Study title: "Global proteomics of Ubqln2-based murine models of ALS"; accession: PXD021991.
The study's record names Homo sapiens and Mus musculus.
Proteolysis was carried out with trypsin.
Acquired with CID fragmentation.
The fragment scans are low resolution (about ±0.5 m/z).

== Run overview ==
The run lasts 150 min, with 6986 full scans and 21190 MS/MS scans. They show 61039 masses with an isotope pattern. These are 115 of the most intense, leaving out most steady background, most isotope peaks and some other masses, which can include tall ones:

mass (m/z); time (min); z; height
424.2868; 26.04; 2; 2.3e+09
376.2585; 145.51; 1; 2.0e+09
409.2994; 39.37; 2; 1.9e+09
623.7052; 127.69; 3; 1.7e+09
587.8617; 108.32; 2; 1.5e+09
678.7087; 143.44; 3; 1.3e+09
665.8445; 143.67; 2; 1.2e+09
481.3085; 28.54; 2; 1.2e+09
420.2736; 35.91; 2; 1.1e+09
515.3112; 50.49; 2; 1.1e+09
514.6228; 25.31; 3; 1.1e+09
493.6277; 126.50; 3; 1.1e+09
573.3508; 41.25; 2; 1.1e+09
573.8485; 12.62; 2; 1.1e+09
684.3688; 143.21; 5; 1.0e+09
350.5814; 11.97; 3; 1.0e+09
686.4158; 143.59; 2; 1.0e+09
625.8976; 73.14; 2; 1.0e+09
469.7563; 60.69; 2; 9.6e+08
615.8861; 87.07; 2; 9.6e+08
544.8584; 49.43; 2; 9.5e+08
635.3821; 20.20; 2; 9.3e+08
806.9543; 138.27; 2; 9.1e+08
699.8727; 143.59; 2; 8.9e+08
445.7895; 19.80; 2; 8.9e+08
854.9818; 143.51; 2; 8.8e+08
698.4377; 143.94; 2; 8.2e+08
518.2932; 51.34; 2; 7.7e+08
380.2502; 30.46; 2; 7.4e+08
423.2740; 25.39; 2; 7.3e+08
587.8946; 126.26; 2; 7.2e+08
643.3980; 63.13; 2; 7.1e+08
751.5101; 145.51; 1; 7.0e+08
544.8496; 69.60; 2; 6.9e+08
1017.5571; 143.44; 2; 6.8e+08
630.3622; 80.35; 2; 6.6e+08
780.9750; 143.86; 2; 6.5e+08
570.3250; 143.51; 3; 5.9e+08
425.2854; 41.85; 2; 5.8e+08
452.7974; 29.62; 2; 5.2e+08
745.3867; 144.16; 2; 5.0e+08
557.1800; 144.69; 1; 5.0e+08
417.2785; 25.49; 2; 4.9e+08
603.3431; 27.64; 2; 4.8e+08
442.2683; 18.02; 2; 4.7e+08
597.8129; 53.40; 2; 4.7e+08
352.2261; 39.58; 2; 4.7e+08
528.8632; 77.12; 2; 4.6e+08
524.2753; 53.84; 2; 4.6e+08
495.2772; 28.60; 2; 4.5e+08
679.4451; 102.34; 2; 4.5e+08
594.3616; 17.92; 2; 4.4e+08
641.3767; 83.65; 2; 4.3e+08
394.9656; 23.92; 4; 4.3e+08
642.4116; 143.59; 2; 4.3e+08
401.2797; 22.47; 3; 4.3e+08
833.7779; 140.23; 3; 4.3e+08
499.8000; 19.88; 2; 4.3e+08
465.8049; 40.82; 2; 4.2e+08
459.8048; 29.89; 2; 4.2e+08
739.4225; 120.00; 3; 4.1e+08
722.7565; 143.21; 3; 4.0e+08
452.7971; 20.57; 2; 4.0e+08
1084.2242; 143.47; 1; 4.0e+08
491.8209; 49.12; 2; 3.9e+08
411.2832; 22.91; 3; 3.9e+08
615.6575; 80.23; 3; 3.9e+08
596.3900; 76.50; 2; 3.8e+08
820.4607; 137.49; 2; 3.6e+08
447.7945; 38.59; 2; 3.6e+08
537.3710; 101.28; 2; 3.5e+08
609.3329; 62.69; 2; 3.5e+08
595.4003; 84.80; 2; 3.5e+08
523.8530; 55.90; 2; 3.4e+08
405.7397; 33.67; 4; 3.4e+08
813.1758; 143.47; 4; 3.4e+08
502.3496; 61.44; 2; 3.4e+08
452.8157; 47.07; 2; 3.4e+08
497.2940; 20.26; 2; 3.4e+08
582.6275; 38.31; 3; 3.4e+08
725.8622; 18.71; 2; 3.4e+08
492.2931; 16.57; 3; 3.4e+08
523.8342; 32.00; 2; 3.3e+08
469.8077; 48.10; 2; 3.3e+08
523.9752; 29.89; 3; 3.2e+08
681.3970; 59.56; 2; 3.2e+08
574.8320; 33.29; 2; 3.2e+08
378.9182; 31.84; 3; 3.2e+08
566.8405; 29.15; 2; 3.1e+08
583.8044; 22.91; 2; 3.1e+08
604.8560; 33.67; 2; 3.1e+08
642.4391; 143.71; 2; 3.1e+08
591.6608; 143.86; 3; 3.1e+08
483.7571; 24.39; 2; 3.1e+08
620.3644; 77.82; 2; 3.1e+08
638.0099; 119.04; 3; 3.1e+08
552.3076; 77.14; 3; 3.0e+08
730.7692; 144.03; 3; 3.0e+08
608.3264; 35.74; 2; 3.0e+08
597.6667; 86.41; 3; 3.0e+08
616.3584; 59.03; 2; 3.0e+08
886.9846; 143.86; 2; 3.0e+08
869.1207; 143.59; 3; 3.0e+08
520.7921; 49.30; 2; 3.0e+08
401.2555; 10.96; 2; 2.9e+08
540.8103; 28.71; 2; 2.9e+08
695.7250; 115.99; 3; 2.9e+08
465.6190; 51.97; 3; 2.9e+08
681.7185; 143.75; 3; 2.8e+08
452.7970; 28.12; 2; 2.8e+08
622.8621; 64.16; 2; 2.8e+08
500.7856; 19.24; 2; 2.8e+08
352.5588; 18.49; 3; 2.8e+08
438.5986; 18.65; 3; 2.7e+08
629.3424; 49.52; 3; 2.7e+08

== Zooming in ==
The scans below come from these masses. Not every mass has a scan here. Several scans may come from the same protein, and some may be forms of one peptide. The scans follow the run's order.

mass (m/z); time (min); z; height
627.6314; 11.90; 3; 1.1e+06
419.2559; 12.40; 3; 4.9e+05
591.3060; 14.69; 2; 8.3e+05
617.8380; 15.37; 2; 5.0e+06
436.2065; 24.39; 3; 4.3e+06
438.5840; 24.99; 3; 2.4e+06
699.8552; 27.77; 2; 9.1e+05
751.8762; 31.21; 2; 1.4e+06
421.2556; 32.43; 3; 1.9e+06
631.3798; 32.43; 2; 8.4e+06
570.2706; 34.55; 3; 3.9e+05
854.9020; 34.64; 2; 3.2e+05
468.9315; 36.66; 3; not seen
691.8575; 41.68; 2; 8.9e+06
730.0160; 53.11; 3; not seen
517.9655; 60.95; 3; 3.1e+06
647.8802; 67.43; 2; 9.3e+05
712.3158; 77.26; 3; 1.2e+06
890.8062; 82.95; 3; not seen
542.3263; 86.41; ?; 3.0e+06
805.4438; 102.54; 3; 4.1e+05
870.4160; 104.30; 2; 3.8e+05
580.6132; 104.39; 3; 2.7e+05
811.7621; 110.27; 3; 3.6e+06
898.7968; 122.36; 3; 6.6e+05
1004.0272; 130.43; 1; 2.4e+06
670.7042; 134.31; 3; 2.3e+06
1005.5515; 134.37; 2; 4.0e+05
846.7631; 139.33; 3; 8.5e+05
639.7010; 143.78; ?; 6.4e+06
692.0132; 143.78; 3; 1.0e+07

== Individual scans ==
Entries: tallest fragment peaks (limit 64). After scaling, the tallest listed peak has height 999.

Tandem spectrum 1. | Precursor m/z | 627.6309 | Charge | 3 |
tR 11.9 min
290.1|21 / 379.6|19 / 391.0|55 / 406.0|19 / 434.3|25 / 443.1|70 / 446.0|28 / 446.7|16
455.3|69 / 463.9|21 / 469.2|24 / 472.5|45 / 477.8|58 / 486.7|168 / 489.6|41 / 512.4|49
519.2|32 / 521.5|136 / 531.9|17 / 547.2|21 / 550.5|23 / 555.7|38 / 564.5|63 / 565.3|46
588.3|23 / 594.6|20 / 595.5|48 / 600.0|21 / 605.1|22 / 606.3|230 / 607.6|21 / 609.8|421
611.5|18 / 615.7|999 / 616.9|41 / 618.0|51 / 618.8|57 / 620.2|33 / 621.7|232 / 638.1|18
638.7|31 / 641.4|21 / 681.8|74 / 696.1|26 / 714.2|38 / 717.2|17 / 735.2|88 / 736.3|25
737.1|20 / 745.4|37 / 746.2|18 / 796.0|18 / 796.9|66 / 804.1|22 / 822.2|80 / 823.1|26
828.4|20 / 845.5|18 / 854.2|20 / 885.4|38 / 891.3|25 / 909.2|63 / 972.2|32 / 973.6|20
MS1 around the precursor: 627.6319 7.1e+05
Match: (tmt)-QLENGGGSSSESQTDR
Est. probability: 99%
Explained peaks: y2 290.1 | y3 391.0 | b8²⁺ 486.7 | y4 519.2 | b9-H2O²⁺ 521.5 | y11²⁺ 555.7 | y5 606.3 | precursor-H2O³⁺ 621.7 | b4 714.2 | y6 735.2 | y6 isotope 736.3 | y7 822.2 | y7 isotope 823.1 | b7 885.4 | y8 909.2

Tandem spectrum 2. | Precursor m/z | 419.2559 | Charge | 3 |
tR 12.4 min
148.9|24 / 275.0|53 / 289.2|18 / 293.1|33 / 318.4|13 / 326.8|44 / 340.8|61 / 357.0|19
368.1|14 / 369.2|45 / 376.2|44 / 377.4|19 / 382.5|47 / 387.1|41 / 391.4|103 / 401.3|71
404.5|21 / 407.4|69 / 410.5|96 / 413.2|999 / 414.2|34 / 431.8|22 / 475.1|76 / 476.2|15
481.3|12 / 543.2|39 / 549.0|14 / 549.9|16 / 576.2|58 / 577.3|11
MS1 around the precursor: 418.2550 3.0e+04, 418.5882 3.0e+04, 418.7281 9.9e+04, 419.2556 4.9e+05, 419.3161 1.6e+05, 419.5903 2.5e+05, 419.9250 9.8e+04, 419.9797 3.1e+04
Match: (tmt)-ANQHTVK(tmt)
Est. probability: 85%
Explained peaks: b4²⁺ 340.8 | y1 376.2 | a2 387.1 | b5²⁺ 391.4 | precursor-H2O³⁺ 413.2 | y2 475.1 | y2 isotope 476.2 | b3 543.2 | y3 576.2 | y3 isotope 577.3

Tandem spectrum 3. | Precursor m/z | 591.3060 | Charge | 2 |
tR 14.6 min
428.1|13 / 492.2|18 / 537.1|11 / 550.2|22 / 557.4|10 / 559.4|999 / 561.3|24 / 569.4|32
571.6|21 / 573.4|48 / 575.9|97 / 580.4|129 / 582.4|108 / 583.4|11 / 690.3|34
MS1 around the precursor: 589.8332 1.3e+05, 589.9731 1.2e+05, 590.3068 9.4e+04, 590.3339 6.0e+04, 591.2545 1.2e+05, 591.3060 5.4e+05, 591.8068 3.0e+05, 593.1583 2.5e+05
Match: (tmt)-TTEEGM(ox)IR
Est. probability: 90%
Explained peaks: b3 561.3 | precursor-H2O²⁺ 582.4 | b4 690.3

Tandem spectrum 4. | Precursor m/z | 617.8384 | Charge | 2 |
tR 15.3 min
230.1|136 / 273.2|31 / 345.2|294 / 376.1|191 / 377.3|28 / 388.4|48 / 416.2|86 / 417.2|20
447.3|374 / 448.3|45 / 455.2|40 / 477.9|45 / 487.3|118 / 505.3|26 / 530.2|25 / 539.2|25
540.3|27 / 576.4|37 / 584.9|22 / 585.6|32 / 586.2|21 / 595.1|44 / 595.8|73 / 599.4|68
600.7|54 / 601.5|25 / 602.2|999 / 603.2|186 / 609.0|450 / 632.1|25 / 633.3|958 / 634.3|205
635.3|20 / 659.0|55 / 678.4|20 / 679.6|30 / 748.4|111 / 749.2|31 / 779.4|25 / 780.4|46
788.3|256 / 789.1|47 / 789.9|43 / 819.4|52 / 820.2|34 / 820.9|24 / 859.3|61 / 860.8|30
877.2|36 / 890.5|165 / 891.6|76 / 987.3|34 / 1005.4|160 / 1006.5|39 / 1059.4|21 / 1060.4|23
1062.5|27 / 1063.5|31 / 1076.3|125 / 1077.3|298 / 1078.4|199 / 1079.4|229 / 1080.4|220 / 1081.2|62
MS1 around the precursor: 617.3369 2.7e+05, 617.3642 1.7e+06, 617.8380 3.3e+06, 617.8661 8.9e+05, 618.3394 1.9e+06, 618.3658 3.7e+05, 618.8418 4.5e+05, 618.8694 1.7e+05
Match: (tmt)-DAADGEAK(tmt)
Est. probability: 99%
Explained peaks: b1 345.2 | y1 376.1 | b2 416.2 | b2 isotope 417.2 | y2 447.3 | y2 isotope 448.3 | b3 487.3 | y3 576.4 | b4 602.2 | b4 isotope 603.2 | precursor-H2O²⁺ 609.0 | y4 633.3 | y4 isotope 634.3 | y5 748.4 | y5 isotope 749.2 | b6 788.3 | b6 isotope 789.1 | y6 819.4 | y6 isotope 820.2 | y7 890.5 | y7 isotope 891.6

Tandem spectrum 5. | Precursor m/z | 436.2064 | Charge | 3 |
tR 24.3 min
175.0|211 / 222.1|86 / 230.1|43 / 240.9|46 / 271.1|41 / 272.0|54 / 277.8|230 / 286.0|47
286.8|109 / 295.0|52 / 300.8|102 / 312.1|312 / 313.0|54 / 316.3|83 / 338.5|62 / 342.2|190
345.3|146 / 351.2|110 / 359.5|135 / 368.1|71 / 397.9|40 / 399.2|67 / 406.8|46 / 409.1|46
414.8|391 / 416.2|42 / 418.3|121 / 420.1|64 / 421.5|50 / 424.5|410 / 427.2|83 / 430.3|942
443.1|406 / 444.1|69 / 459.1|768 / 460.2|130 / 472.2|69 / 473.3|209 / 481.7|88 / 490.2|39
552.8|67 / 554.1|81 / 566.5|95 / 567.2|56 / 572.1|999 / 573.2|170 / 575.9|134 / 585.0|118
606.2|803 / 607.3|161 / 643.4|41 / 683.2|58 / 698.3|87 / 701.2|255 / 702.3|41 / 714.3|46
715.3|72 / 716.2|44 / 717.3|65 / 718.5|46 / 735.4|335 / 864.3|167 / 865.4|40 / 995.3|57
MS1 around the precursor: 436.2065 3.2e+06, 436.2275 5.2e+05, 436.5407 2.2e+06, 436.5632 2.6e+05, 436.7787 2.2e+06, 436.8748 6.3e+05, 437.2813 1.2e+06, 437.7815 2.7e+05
Match: (tmt)-DNFEEMHR
Est. probability: 99%
Explained peaks: y1 175.0 | y3²⁺ 222.1 | y4²⁺ 286.8 | y2-NH3 295.0 | y2 312.1 | y5-H2O²⁺ 342.2 | y5²⁺ 351.2 | b4²⁺ 368.1 | y6²⁺ 424.5 | precursor-H2O³⁺ 430.3 | y3 443.1 | y3 isotope 444.1 | b2 459.1 | b2 isotope 460.2 | y7²⁺ 481.7 | y4-H2O 554.1 | b7²⁺ 566.5 | y4 572.1 | y4 isotope 573.2 | b3 606.2 | b3 isotope 607.3 | y5-H2O 683.2 | y5 701.2 | y5 isotope 702.3 | b4-H2O 717.3 | b5 864.3 | b5 isotope 865.4 | b6 995.3

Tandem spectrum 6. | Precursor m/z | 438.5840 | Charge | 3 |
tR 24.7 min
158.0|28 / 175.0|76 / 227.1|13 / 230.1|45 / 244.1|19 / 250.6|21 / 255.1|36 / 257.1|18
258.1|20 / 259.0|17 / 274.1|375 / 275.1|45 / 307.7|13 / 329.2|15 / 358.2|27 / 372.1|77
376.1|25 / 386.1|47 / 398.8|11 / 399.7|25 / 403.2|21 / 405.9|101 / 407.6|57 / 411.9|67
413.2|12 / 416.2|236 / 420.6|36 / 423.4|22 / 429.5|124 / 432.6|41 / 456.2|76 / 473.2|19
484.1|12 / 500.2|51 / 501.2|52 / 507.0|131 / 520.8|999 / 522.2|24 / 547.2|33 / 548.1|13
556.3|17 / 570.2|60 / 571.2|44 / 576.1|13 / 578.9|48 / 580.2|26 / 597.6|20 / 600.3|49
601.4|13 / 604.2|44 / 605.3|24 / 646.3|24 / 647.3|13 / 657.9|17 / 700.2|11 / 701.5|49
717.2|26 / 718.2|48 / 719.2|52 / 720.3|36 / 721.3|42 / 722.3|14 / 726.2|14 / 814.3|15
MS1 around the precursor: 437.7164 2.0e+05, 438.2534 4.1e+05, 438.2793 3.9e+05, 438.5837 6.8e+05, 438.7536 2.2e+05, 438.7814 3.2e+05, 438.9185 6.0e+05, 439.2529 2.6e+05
Match: (tmt)-REVEAPEVR
Est. probability: 99%
Explained peaks: y1-NH3 158.0 | y1 175.0 | y4²⁺ 250.6 | b2²⁺ 258.1 | y2 274.1 | a1 358.2 | b4²⁺ 372.1 | y3 403.2 | b5²⁺ 407.6 | y4 500.2 | b7²⁺ 520.8 | b8²⁺ 570.2

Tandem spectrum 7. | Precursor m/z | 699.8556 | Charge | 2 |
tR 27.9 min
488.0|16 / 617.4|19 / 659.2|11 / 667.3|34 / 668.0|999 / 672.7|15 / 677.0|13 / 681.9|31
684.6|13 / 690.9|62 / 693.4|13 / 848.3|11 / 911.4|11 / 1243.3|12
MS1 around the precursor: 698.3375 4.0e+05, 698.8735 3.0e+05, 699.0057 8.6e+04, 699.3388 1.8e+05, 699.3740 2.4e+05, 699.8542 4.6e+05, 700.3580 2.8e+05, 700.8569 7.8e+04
Match: (tmt)-EEEC(cam)VM(ox)K(tmt)
Est. probability: 90%
Explained peaks: precursor-H2O²⁺ 690.9

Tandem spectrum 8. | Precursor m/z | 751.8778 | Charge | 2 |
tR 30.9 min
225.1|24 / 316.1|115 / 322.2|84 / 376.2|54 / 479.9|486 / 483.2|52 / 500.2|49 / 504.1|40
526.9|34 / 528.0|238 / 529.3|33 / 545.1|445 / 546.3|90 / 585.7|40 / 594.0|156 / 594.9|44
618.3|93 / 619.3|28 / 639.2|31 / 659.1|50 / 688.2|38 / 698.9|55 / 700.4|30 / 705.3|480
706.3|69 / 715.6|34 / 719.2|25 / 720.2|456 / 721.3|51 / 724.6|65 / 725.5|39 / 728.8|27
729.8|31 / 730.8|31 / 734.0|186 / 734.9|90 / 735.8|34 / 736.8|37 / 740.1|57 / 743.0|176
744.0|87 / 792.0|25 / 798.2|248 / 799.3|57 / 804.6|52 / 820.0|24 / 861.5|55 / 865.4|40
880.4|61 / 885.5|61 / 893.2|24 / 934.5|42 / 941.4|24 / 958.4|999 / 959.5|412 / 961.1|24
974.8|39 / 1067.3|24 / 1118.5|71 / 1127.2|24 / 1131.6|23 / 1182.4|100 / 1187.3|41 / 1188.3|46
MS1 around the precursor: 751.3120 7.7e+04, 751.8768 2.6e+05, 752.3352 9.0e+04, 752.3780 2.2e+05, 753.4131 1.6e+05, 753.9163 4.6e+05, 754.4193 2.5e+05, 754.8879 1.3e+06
Match: WEGGDPGVSNQK(tmt)
Est. probability: 99%
Explained peaks: b2 316.1 | y1 376.2 | y7²⁺ 479.9 | y2 504.1 | b5 545.1 | y3 618.3 | y3 isotope 619.3 | y4 705.3 | y4 isotope 706.3 | precursor-H2O²⁺ 743.0 | b8 798.2 | b8 isotope 799.3 | y6 861.5 | y7-NH3 941.4 | y7 958.4 | y7 isotope 959.5 | b11 1127.2

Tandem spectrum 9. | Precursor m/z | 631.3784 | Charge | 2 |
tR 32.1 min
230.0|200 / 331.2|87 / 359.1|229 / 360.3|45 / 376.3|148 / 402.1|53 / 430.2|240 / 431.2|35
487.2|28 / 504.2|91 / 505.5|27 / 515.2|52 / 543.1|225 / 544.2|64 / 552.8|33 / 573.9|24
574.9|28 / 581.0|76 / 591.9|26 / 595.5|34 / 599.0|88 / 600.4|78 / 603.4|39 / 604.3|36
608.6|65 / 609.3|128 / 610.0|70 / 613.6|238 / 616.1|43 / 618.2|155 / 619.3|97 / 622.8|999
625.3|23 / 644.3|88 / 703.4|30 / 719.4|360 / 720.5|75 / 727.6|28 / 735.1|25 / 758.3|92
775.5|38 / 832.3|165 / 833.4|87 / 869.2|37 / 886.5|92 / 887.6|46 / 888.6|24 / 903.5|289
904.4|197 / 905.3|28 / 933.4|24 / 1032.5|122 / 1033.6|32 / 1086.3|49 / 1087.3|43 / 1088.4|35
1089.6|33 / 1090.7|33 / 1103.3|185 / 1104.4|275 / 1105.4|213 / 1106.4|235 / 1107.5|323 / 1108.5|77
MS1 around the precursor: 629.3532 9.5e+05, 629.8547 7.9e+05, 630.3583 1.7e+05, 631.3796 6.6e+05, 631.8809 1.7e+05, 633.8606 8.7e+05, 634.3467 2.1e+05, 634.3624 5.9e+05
Match: (tmt)-EALTNQK(tmt)
Est. probability: 99%
Explained peaks: a1 331.2 | b1 359.1 | y1 376.3 | a2 402.1 | b2 430.2 | b2 isotope 431.2 | y2-NH3 487.2 | y2 504.2 | a3 515.2 | b3 543.1 | b3 isotope 544.2 | y3-H2O 600.4 | y3 618.2 | b4 644.3 | y4 719.4 | y4 isotope 720.5 | b5 758.3 | y5 832.3 | y5 isotope 833.4 | b6 or y6-NH3 886.5 | y6 903.5 | y6 isotope 904.4

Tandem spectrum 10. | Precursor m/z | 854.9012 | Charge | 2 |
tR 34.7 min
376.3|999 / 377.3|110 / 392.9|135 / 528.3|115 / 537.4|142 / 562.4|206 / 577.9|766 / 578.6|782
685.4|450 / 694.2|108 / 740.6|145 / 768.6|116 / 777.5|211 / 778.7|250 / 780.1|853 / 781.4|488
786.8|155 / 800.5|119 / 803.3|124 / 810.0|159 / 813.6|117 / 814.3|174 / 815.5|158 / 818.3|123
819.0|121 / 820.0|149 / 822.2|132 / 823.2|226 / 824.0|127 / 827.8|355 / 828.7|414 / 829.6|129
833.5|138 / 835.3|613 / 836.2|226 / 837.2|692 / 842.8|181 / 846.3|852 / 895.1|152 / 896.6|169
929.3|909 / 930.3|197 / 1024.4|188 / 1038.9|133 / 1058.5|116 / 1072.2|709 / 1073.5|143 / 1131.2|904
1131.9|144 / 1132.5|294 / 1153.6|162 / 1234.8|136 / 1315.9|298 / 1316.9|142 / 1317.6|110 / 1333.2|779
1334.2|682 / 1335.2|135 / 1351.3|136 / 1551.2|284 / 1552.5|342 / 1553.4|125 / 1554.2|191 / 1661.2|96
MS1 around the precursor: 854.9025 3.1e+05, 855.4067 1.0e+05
Match: (tmt)-YYEEDSDSDK(tmt)
Est. probability: 99%
Explained peaks: y1 376.3 | y1 isotope 377.3 | b1 392.9 | a2 528.3 | b3 685.4 | y5 780.1 | b4 814.3 | y6 895.1 | b5 929.3 | b5 isotope 930.3 | y7 1024.4 | b7 1131.2 | b9 1333.2 | b9 isotope 1334.2

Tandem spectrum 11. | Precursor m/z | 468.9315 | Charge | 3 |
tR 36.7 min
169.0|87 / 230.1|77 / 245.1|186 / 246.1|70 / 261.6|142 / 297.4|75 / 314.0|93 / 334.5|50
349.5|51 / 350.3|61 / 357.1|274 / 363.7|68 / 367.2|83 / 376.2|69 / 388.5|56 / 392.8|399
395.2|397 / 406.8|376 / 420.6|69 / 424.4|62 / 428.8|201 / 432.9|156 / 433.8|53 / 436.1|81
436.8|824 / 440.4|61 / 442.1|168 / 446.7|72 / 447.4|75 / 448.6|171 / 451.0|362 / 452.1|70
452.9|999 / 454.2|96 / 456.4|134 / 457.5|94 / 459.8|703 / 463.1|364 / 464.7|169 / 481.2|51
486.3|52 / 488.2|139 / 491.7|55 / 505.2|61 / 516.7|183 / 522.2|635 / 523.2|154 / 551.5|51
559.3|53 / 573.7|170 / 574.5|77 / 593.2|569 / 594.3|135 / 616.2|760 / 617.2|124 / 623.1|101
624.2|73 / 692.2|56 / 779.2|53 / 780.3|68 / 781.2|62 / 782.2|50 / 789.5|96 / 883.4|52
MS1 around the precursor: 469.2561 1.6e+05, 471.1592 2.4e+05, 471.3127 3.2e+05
Match: (tmt)-EEQPVAPHLR
Est. probability: 99%
Explained peaks: y4²⁺ 261.6 | y7²⁺ 395.2 | b5²⁺ 406.8 | b6²⁺ 442.1 | precursor-H2O³⁺ 463.1 | b2 488.2 | y4-NH3 505.2 | y4 522.2 | y4 isotope 523.2 | b8²⁺ 559.3 | y5 593.2 | y5 isotope 594.3 | b3 616.2 | b3 isotope 617.2 | y6 692.2 | y7 789.5 | b6 883.4

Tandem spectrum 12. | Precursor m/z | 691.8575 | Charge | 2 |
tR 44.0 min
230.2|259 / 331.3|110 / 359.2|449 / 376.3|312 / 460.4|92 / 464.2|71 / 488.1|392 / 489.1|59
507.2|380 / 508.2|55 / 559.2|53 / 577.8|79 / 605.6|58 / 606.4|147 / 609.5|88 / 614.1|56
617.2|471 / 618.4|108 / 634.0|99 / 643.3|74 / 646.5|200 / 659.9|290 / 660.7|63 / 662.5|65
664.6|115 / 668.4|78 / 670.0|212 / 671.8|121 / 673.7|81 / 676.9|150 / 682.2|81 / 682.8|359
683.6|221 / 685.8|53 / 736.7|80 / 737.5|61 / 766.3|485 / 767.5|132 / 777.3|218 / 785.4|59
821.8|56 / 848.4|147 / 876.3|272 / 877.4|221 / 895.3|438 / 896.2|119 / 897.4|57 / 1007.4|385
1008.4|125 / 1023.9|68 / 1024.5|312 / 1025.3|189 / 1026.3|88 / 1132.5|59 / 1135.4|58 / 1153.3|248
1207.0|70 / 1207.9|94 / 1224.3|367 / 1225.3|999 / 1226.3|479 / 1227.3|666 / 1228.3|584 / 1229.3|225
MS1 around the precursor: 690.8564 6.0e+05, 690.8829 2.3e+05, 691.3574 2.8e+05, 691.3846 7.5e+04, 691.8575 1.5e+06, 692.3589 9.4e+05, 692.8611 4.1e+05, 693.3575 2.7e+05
Match: (tmt)-EEEC(cam)VMK(tmt)
Est. probability: 99%
Explained peaks: b1 359.2 | y1 376.3 | b2 488.1 | b2 isotope 489.1 | y2 507.2 | y2 isotope 508.2 | y3 606.4 | b3 617.2 | precursor-H2O²⁺ 682.8 | y4 766.3 | y4 isotope 767.5 | b4 777.3 | b5 876.3 | y5 895.3 | y5 isotope 896.2 | b6 1007.4 | b6 isotope 1008.4 | y6 1024.5 | y6 isotope 1025.3

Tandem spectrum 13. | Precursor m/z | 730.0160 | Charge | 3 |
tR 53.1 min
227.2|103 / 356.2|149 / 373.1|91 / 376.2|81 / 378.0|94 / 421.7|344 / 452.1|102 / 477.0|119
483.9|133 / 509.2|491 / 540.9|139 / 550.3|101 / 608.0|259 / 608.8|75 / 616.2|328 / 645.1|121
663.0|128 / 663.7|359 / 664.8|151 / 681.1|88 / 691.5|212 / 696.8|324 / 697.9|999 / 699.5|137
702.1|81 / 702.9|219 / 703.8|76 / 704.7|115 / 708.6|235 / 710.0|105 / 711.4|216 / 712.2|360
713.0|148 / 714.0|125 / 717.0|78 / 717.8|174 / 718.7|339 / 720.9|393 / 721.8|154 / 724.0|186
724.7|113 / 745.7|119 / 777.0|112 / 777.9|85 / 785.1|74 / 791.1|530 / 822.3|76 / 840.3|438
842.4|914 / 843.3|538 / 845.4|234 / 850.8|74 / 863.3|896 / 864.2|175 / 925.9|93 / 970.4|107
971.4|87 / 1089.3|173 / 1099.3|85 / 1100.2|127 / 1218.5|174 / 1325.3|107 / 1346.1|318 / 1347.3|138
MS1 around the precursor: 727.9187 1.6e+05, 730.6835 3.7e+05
Match: (tmt)-N(deam)SIASC(cam)PEEQPHVGNYR
Est. probability: 95%
Explained peaks: y6²⁺ 373.1 | y7²⁺ 421.7 | y3 452.1 | y4 509.2 | y9²⁺ 550.3 | y5 608.0 | b4 616.2 | y11²⁺ 663.7 | precursor-H2O³⁺ 724.0 | b12²⁺ 791.1 | y14²⁺ 822.3 | b13²⁺ 840.3 | y7 842.4 | y7 isotope 843.3 | b6-H2O 845.4 | b6 863.3 | b6 isotope 864.2 | b15²⁺ 925.9 | y8 970.4 | b8 1089.3 | y9 1099.3 | b9 1218.5

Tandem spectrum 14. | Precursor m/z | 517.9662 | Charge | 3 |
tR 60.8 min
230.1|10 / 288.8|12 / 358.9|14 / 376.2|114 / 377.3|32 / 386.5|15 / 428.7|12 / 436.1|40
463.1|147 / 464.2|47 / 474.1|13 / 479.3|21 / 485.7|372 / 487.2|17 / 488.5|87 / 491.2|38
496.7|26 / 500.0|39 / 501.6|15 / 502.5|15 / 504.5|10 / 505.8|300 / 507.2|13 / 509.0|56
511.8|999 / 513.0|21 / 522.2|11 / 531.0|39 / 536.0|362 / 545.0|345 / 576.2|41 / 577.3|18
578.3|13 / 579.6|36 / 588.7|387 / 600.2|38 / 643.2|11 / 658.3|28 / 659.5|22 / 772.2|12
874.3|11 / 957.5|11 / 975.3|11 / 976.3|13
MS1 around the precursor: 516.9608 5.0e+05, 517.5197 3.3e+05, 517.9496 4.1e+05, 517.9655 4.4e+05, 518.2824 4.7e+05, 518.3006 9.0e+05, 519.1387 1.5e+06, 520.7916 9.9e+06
Match: (tmt)-NEGLSSGTLSK(tmt) selected as M+1
Est. probability: 55%
Lower-ranked matches: (tmt)-M(ox)LSNSPTISK(tmt) (prob. 20%)
Explained peaks for the leading candidate: y1 376.2 | y1 isotope 377.3 | y2 463.1 | y2 isotope 464.2 | b8-H2O²⁺ 479.3 | b8²⁺ 488.5 | b9-H2O²⁺ 536.0 | b9²⁺ 545.0 | y3 576.2 | y3 isotope 577.3 | b10²⁺ 588.7

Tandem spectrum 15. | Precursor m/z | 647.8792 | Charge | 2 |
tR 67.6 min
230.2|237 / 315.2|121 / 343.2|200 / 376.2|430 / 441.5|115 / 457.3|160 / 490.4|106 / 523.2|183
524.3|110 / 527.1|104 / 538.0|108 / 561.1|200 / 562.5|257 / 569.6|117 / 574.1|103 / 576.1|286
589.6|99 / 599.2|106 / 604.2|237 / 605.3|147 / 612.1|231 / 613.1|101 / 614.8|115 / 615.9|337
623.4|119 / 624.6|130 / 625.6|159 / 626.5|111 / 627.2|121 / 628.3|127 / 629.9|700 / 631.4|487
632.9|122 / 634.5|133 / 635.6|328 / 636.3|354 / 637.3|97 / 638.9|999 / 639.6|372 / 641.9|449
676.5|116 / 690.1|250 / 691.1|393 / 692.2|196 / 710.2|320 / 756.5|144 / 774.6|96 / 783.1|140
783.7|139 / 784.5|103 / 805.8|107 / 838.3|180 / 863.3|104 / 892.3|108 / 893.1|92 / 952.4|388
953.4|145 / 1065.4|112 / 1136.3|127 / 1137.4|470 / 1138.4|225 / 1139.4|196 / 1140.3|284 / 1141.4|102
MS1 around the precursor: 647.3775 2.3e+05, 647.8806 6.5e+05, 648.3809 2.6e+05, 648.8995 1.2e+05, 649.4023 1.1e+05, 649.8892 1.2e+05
Match: (tmt)-INFSNNK(tmt)
Est. probability: 95%
Explained peaks: a1 315.2 | b1 343.2 | y1 376.2 | a3 576.1 | y3 or b3 604.2 | precursor-H2O²⁺ 638.9 | precursor-NH3²⁺ 639.6 | y4 691.1 | y4 isotope 692.2 | y5 838.3 | y6 952.4 | y6 isotope 953.4

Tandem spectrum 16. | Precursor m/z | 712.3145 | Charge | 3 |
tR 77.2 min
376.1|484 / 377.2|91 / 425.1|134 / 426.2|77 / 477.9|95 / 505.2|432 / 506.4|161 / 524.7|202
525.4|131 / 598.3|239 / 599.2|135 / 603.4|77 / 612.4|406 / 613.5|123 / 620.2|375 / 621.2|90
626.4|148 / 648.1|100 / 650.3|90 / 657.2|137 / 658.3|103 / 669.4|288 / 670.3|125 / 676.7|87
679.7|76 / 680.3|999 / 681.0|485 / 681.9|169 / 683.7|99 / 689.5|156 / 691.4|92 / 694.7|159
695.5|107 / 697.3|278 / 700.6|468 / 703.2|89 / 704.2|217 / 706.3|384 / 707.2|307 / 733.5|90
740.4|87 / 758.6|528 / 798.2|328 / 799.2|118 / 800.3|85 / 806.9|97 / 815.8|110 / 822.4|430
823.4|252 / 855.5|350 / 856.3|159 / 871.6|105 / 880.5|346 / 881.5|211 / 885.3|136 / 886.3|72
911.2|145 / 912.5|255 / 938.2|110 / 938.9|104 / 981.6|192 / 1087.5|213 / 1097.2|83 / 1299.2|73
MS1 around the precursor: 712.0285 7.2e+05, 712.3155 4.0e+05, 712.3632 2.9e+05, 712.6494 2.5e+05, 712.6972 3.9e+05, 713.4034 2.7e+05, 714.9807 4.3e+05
Match: (tmt)-C(cam)DGFLDC(cam)SDESDEK(tmt)
Est. probability: 99%
Explained peaks: y1 376.1 | y1 isotope 377.2 | y2 505.2 | y2 isotope 506.4 | y3-NH3 603.4 | y3 620.2 | y3 isotope 621.2 | b9²⁺ 650.3 | y9²⁺ 657.2 | precursor-H2O³⁺ 706.3 | b11²⁺ 758.6 | b12-H2O²⁺ or y12-H2O²⁺ 806.9 | y12²⁺ or b12²⁺ 815.8 | b5 822.4 | b5 isotope 823.4 | b13²⁺ 880.5 | b7 1097.2 | b9 1299.2

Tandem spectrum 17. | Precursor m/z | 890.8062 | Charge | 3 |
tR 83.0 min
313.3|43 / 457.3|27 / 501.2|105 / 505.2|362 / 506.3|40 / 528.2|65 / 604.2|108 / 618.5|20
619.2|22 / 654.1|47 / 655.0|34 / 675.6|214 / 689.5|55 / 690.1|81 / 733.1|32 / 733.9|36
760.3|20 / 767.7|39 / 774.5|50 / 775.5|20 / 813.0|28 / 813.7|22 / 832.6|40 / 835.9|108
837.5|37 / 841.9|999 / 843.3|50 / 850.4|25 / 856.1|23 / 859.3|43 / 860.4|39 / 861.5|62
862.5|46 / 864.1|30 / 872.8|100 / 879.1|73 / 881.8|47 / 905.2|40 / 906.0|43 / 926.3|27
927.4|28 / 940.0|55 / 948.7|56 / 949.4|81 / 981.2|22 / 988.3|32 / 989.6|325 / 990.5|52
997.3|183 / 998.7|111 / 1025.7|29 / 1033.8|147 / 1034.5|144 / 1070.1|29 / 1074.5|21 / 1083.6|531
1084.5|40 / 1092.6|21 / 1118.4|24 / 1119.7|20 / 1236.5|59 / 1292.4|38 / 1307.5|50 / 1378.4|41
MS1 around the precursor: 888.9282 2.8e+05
Match: (tmt)-AAEPQAEAPAAAASSEQSVAVK(tmt)E
Est. probability: 99%
Explained peaks: b3 501.2 | y2 505.2 | y2 isotope 506.3 | y3 604.2 | b13²⁺ 690.1 | b15-H2O²⁺ 767.7 | y5 774.5 | y5 isotope 775.5 | y15²⁺ 837.5 | y6 861.5 | y16²⁺ 872.8 | b7 926.3 | b18²⁺ 949.4 | y7 or b19-H2O²⁺ 989.6 | b8 997.3 | b19²⁺ 998.7 | b20²⁺ 1033.8 | b21²⁺ 1083.6 | y8 1118.4 | b11 1236.5 | b12 1307.5

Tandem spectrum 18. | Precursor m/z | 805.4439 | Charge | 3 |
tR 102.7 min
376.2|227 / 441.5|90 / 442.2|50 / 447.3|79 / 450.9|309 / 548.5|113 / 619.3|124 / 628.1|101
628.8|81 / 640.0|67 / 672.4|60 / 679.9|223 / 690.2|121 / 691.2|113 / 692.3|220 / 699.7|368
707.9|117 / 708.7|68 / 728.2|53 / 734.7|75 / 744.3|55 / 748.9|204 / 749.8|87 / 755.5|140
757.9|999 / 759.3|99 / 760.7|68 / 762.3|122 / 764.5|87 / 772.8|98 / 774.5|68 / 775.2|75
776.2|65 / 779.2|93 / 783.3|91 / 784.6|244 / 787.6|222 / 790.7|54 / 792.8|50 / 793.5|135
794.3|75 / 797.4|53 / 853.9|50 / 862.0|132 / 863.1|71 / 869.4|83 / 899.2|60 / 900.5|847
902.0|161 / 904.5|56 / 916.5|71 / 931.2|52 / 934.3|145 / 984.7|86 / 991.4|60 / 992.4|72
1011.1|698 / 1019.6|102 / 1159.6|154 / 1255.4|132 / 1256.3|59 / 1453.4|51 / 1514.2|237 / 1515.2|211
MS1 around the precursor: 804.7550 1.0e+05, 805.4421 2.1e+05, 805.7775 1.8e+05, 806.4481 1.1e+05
Match: (tmt)-AM(ox)NPQDLQNTGVPIAATAK(tmt)
Est. probability: 90%
Explained peaks: y1 376.2 | y2 447.3 | y7²⁺ 450.9 | y3 548.5 | y4 619.3 | y5-H2O 672.4 | b10²⁺ 679.9 | y5 690.2 | b12-H2O²⁺ 748.9 | b12²⁺ 757.9 | a5 759.3 | b5 787.6 | b13-H2O²⁺ 797.4 | b14-H2O²⁺ 853.9 | y15-H2O²⁺ 869.4 | y7 900.5 | b16²⁺ 934.3 | b17²⁺ 984.7 | b18-H2O²⁺ 1011.1

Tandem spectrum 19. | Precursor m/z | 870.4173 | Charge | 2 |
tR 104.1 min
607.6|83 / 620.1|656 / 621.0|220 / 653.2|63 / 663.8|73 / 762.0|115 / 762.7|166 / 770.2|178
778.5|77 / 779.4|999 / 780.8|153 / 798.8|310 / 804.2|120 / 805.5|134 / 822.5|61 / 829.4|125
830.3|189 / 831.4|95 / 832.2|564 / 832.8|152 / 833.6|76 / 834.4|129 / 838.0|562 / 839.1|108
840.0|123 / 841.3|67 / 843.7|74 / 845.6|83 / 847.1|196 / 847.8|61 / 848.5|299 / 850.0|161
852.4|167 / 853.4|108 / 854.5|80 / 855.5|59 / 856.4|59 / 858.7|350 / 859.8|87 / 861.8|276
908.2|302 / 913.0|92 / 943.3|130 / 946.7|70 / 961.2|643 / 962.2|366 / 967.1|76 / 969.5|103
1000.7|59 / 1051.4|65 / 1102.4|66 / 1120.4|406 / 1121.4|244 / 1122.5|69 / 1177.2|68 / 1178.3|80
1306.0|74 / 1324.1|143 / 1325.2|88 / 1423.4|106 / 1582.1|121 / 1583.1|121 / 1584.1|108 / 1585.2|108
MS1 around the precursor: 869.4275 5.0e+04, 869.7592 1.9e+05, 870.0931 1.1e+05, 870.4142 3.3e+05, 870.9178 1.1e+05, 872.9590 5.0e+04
Match: (tmt)-WFTDEPDNAYPR
Est. probability: 98%
Explained peaks: y5 620.1 | y5 isotope 621.0 | b4 779.4 | y7 832.2 | b5 908.2 | y8-H2O 943.3 | y8 961.2 | y8 isotope 962.2 | b7-H2O 1102.4 | b7 1120.4 | b7 isotope 1121.4 | y10 1177.2

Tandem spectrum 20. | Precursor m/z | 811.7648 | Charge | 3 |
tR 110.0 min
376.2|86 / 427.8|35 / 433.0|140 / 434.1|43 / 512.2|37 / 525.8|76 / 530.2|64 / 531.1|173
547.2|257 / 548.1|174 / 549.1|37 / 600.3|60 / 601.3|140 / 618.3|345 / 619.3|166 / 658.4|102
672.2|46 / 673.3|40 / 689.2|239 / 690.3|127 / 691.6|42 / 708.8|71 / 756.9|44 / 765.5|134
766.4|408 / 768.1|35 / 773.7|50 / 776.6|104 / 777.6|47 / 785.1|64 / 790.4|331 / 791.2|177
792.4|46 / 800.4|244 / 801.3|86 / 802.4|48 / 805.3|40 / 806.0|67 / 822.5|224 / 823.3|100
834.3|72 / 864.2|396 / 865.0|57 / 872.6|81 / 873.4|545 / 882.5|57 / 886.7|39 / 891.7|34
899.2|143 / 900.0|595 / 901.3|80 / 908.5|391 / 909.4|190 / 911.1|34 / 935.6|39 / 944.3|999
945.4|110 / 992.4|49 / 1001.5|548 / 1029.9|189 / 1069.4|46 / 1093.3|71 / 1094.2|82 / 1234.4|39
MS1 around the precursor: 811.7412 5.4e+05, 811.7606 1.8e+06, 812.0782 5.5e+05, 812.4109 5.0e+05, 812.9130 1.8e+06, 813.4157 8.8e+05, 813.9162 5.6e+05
Match: (tmt)-LHTTGDLTMDTDLTAANGK(tmt)
Est. probability: 99%
Explained peaks: y1 376.2 | b6²⁺ 427.8 | y2 433.0 | y2 isotope 434.1 | y3-NH3 530.2 | y3 547.2 | y4-NH3 601.3 | y4 618.3 | y4 isotope 619.3 | y5-NH3 672.2 | y5 689.2 | y5 isotope 690.3 | y6 790.4 | y6 isotope 791.2 | b13²⁺ 822.5 | b14²⁺ 873.4 | b15-H2O²⁺ 899.2 | b15²⁺ 908.5 | b16²⁺ 944.3 | b17²⁺ 1001.5 | b18²⁺ 1029.9 | y10 1234.4

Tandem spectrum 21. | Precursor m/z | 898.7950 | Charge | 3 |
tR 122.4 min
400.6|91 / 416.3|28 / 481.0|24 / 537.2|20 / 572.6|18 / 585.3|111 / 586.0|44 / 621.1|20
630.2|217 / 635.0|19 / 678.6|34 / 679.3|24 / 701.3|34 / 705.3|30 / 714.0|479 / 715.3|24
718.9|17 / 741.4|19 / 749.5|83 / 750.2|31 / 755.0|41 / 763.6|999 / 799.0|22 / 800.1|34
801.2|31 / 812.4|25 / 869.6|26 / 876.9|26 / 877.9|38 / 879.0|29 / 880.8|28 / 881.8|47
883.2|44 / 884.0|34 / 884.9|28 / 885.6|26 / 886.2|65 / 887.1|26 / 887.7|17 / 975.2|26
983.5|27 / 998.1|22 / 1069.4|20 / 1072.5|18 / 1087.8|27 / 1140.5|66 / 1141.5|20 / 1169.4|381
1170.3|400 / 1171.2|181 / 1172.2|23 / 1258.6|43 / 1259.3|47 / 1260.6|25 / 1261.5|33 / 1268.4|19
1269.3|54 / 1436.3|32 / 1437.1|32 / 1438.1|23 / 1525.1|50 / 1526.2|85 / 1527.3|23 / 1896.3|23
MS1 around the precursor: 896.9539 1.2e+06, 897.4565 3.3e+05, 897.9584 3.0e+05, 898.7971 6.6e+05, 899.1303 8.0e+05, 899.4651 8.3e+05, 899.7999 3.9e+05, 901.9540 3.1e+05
Match: (tmt)-RGNAGDC(cam)LANPAVPWGQGIDIQR
Est. probability: 99%
Explained peaks: b6²⁺ 400.6 | y3 416.3 | y10²⁺ 585.3 | b10²⁺ 630.2 | y6 701.3 | b12²⁺ 714.0 | b13²⁺ 763.6 | b6 800.1 | y8 886.2 | y8 isotope 887.1 | y9 1072.5 | y10 1169.4 | b10 1258.6 | b22²⁺ 1260.6

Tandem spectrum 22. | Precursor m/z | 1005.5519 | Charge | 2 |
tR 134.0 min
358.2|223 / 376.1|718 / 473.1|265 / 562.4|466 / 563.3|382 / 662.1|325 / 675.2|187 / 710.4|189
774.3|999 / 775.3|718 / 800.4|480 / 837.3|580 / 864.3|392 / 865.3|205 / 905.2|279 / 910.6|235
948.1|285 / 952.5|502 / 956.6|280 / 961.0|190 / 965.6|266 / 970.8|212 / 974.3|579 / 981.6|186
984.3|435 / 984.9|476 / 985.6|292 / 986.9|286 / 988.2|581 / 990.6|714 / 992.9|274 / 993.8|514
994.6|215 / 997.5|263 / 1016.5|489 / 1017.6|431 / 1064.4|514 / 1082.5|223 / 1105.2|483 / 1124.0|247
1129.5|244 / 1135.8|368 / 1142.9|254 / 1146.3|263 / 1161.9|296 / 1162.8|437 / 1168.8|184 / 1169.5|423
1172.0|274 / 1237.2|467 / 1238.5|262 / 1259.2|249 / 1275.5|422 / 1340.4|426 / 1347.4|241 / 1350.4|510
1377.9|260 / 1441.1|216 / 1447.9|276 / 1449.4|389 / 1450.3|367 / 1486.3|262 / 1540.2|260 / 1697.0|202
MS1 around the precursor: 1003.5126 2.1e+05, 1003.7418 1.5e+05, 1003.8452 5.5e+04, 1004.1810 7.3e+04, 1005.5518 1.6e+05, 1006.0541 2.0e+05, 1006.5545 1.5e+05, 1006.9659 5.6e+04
Match: (tmt)-QLTYEEQDLVWK(tmt)
Est. probability: 99%
Explained peaks: b1 or y1-H2O 358.2 | y1 376.1 | y2 562.4 | y4 774.3 | b5 864.3 | b5 isotope 865.3 | y7-NH3 1129.5 | y7 1146.3 | y8 1275.5

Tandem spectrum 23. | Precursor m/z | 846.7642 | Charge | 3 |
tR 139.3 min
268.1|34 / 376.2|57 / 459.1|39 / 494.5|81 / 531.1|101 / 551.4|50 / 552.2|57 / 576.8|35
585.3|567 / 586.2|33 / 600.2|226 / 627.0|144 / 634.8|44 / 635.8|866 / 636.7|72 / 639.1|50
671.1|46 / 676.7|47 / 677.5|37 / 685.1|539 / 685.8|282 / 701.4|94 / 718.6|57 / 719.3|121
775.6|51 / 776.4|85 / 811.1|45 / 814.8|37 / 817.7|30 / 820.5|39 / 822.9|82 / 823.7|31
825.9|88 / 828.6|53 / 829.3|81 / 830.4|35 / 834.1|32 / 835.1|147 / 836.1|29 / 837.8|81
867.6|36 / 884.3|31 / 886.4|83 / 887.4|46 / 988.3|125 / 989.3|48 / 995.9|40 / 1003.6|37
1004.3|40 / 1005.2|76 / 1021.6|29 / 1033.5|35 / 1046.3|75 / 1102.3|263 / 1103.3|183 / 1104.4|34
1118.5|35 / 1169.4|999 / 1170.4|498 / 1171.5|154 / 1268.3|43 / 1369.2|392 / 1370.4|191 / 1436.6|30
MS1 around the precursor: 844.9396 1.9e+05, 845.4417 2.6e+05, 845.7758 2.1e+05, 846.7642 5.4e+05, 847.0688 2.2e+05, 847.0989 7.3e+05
Against scan 21, this peptide measures about 156.09 Da lighter. The peaks in common include that scan's y6, y8, y10 and y10²⁺. Moved by the same mass, divided by the ion's charge: that scan's b10 to 1102.3 (b9 here), b12²⁺ to 635.8 (b11²⁺ here), b13²⁺ to 685.1 (b12²⁺ here).
Match: (tmt)-GNAGDC(cam)LANPAVPWGQGIDIQR
Est. probability: 99%
Explained peaks: b8²⁺ 494.5 | y4 531.1 | y10²⁺ 585.3 | b10²⁺ 600.2 | y11²⁺ 634.8 | b11²⁺ 635.8 | b12²⁺ 685.1 | y6 701.4 | y13²⁺ 719.3 | y14²⁺ 775.6 | y7 829.3 | y7 isotope 830.4 | y8 886.4 | y8 isotope 887.4 | b8 988.3 | b8 isotope 989.3 | b18²⁺ 1004.3 | b9 1102.3 | b9 isotope 1103.3 | b20²⁺ 1118.5 | y10 1169.4 | y10 isotope 1170.4 | b12 1369.2 | b12 isotope 1370.4 | y13 1436.6

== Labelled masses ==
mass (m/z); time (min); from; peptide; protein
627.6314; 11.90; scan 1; (tmt)-QLENGGGSSSESQTDR; Nup50
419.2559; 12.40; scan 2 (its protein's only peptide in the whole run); (tmt)-ANQHTVK(tmt); Slc7a6 (rests on one peptide)
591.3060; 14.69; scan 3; (tmt)-TTEEGM(ox)IR; Gria1
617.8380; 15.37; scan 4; (tmt)-DAADGEAK(tmt); Basp1
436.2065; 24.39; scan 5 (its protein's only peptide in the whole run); (tmt)-DNFEEMHR; Tubg2 (rests on one peptide)
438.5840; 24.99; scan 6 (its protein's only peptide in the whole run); (tmt)-REVEAPEVR; Trappc14 (rests on one peptide)
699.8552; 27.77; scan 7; (tmt)-EEEC(cam)VM(ox)K(tmt); Ptk2b
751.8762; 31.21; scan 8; WEGGDPGVSNQK(tmt); Hspa12a
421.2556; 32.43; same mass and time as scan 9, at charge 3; (tmt)-EALTNQK(tmt); Mark4
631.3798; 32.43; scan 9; (tmt)-EALTNQK(tmt); Mark4
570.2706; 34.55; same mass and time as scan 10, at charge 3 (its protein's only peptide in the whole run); (tmt)-YYEEDSDSDK(tmt); Pja1 (rests on one peptide)
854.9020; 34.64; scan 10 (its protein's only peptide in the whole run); (tmt)-YYEEDSDSDK(tmt); Pja1 (rests on one peptide)
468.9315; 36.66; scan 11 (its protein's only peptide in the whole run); (tmt)-EEQPVAPHLR; Klhdc9 (rests on one peptide)
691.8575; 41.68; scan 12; (tmt)-EEEC(cam)VMK(tmt); Ptk2b
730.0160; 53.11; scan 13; (tmt)-N(deam)SIASC(cam)PEEQPHVGNYR; Mark4
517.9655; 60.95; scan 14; (tmt)-NEGLSSGTLSK(tmt) selected as M+1 (uncertain); Trio, if the peptide is right
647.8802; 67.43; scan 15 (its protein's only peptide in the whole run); (tmt)-INFSNNK(tmt); Slit2 (rests on one peptide)
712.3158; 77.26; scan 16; (tmt)-C(cam)DGFLDC(cam)SDESDEK(tmt); Sorl1
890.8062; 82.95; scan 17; (tmt)-AAEPQAEAPAAAASSEQSVAVK(tmt)E; Basp1
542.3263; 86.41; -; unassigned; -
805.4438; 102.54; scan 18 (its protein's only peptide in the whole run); (tmt)-AM(ox)NPQDLQNTGVPIAATAK(tmt); Rab3gap2 (rests on one peptide)
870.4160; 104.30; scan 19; (tmt)-WFTDEPDNAYPR; Kcnma1 (or a close relative)
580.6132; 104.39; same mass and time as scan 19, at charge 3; (tmt)-WFTDEPDNAYPR; Kcnma1 (or a close relative)
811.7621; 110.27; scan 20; (tmt)-LHTTGDLTMDTDLTAANGK(tmt); Hspa12a
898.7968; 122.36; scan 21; (tmt)-RGNAGDC(cam)LANPAVPWGQGIDIQR; Gria1
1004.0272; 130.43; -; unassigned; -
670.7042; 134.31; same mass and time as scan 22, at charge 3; (tmt)-QLTYEEQDLVWK(tmt); Pik3c3
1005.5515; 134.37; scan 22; (tmt)-QLTYEEQDLVWK(tmt); Pik3c3
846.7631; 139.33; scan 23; (tmt)-GNAGDC(cam)LANPAVPWGQGIDIQR; Gria1
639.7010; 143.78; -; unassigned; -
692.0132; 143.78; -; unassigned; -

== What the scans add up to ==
- Scans 3, 21 and 23: 3 peptides of Glutamate receptor 1 (Gria1, P23818). These scans cover residues 317-339 and 699-706 of its 907 residues.
- Scans 4 and 17: 2 peptides of Brain acid soluble protein 1 (Basp1, Q91XV3). These scans cover residues 61-68 and 204-226 of its 226 residues.
- Scans 8 and 20: 2 peptides of Heat shock 70 kDa protein 12A (Hspa12a, Q8K0U4). These scans cover residues 87-98 and 143-161 of its 675 residues.
- Scans 9 and 13: 2 peptides of MAP/microtubule affinity-regulating kinase 4 (Mark4, Q8CIP4). These scans cover residues 44-60 and 350-356 of its 752 residues.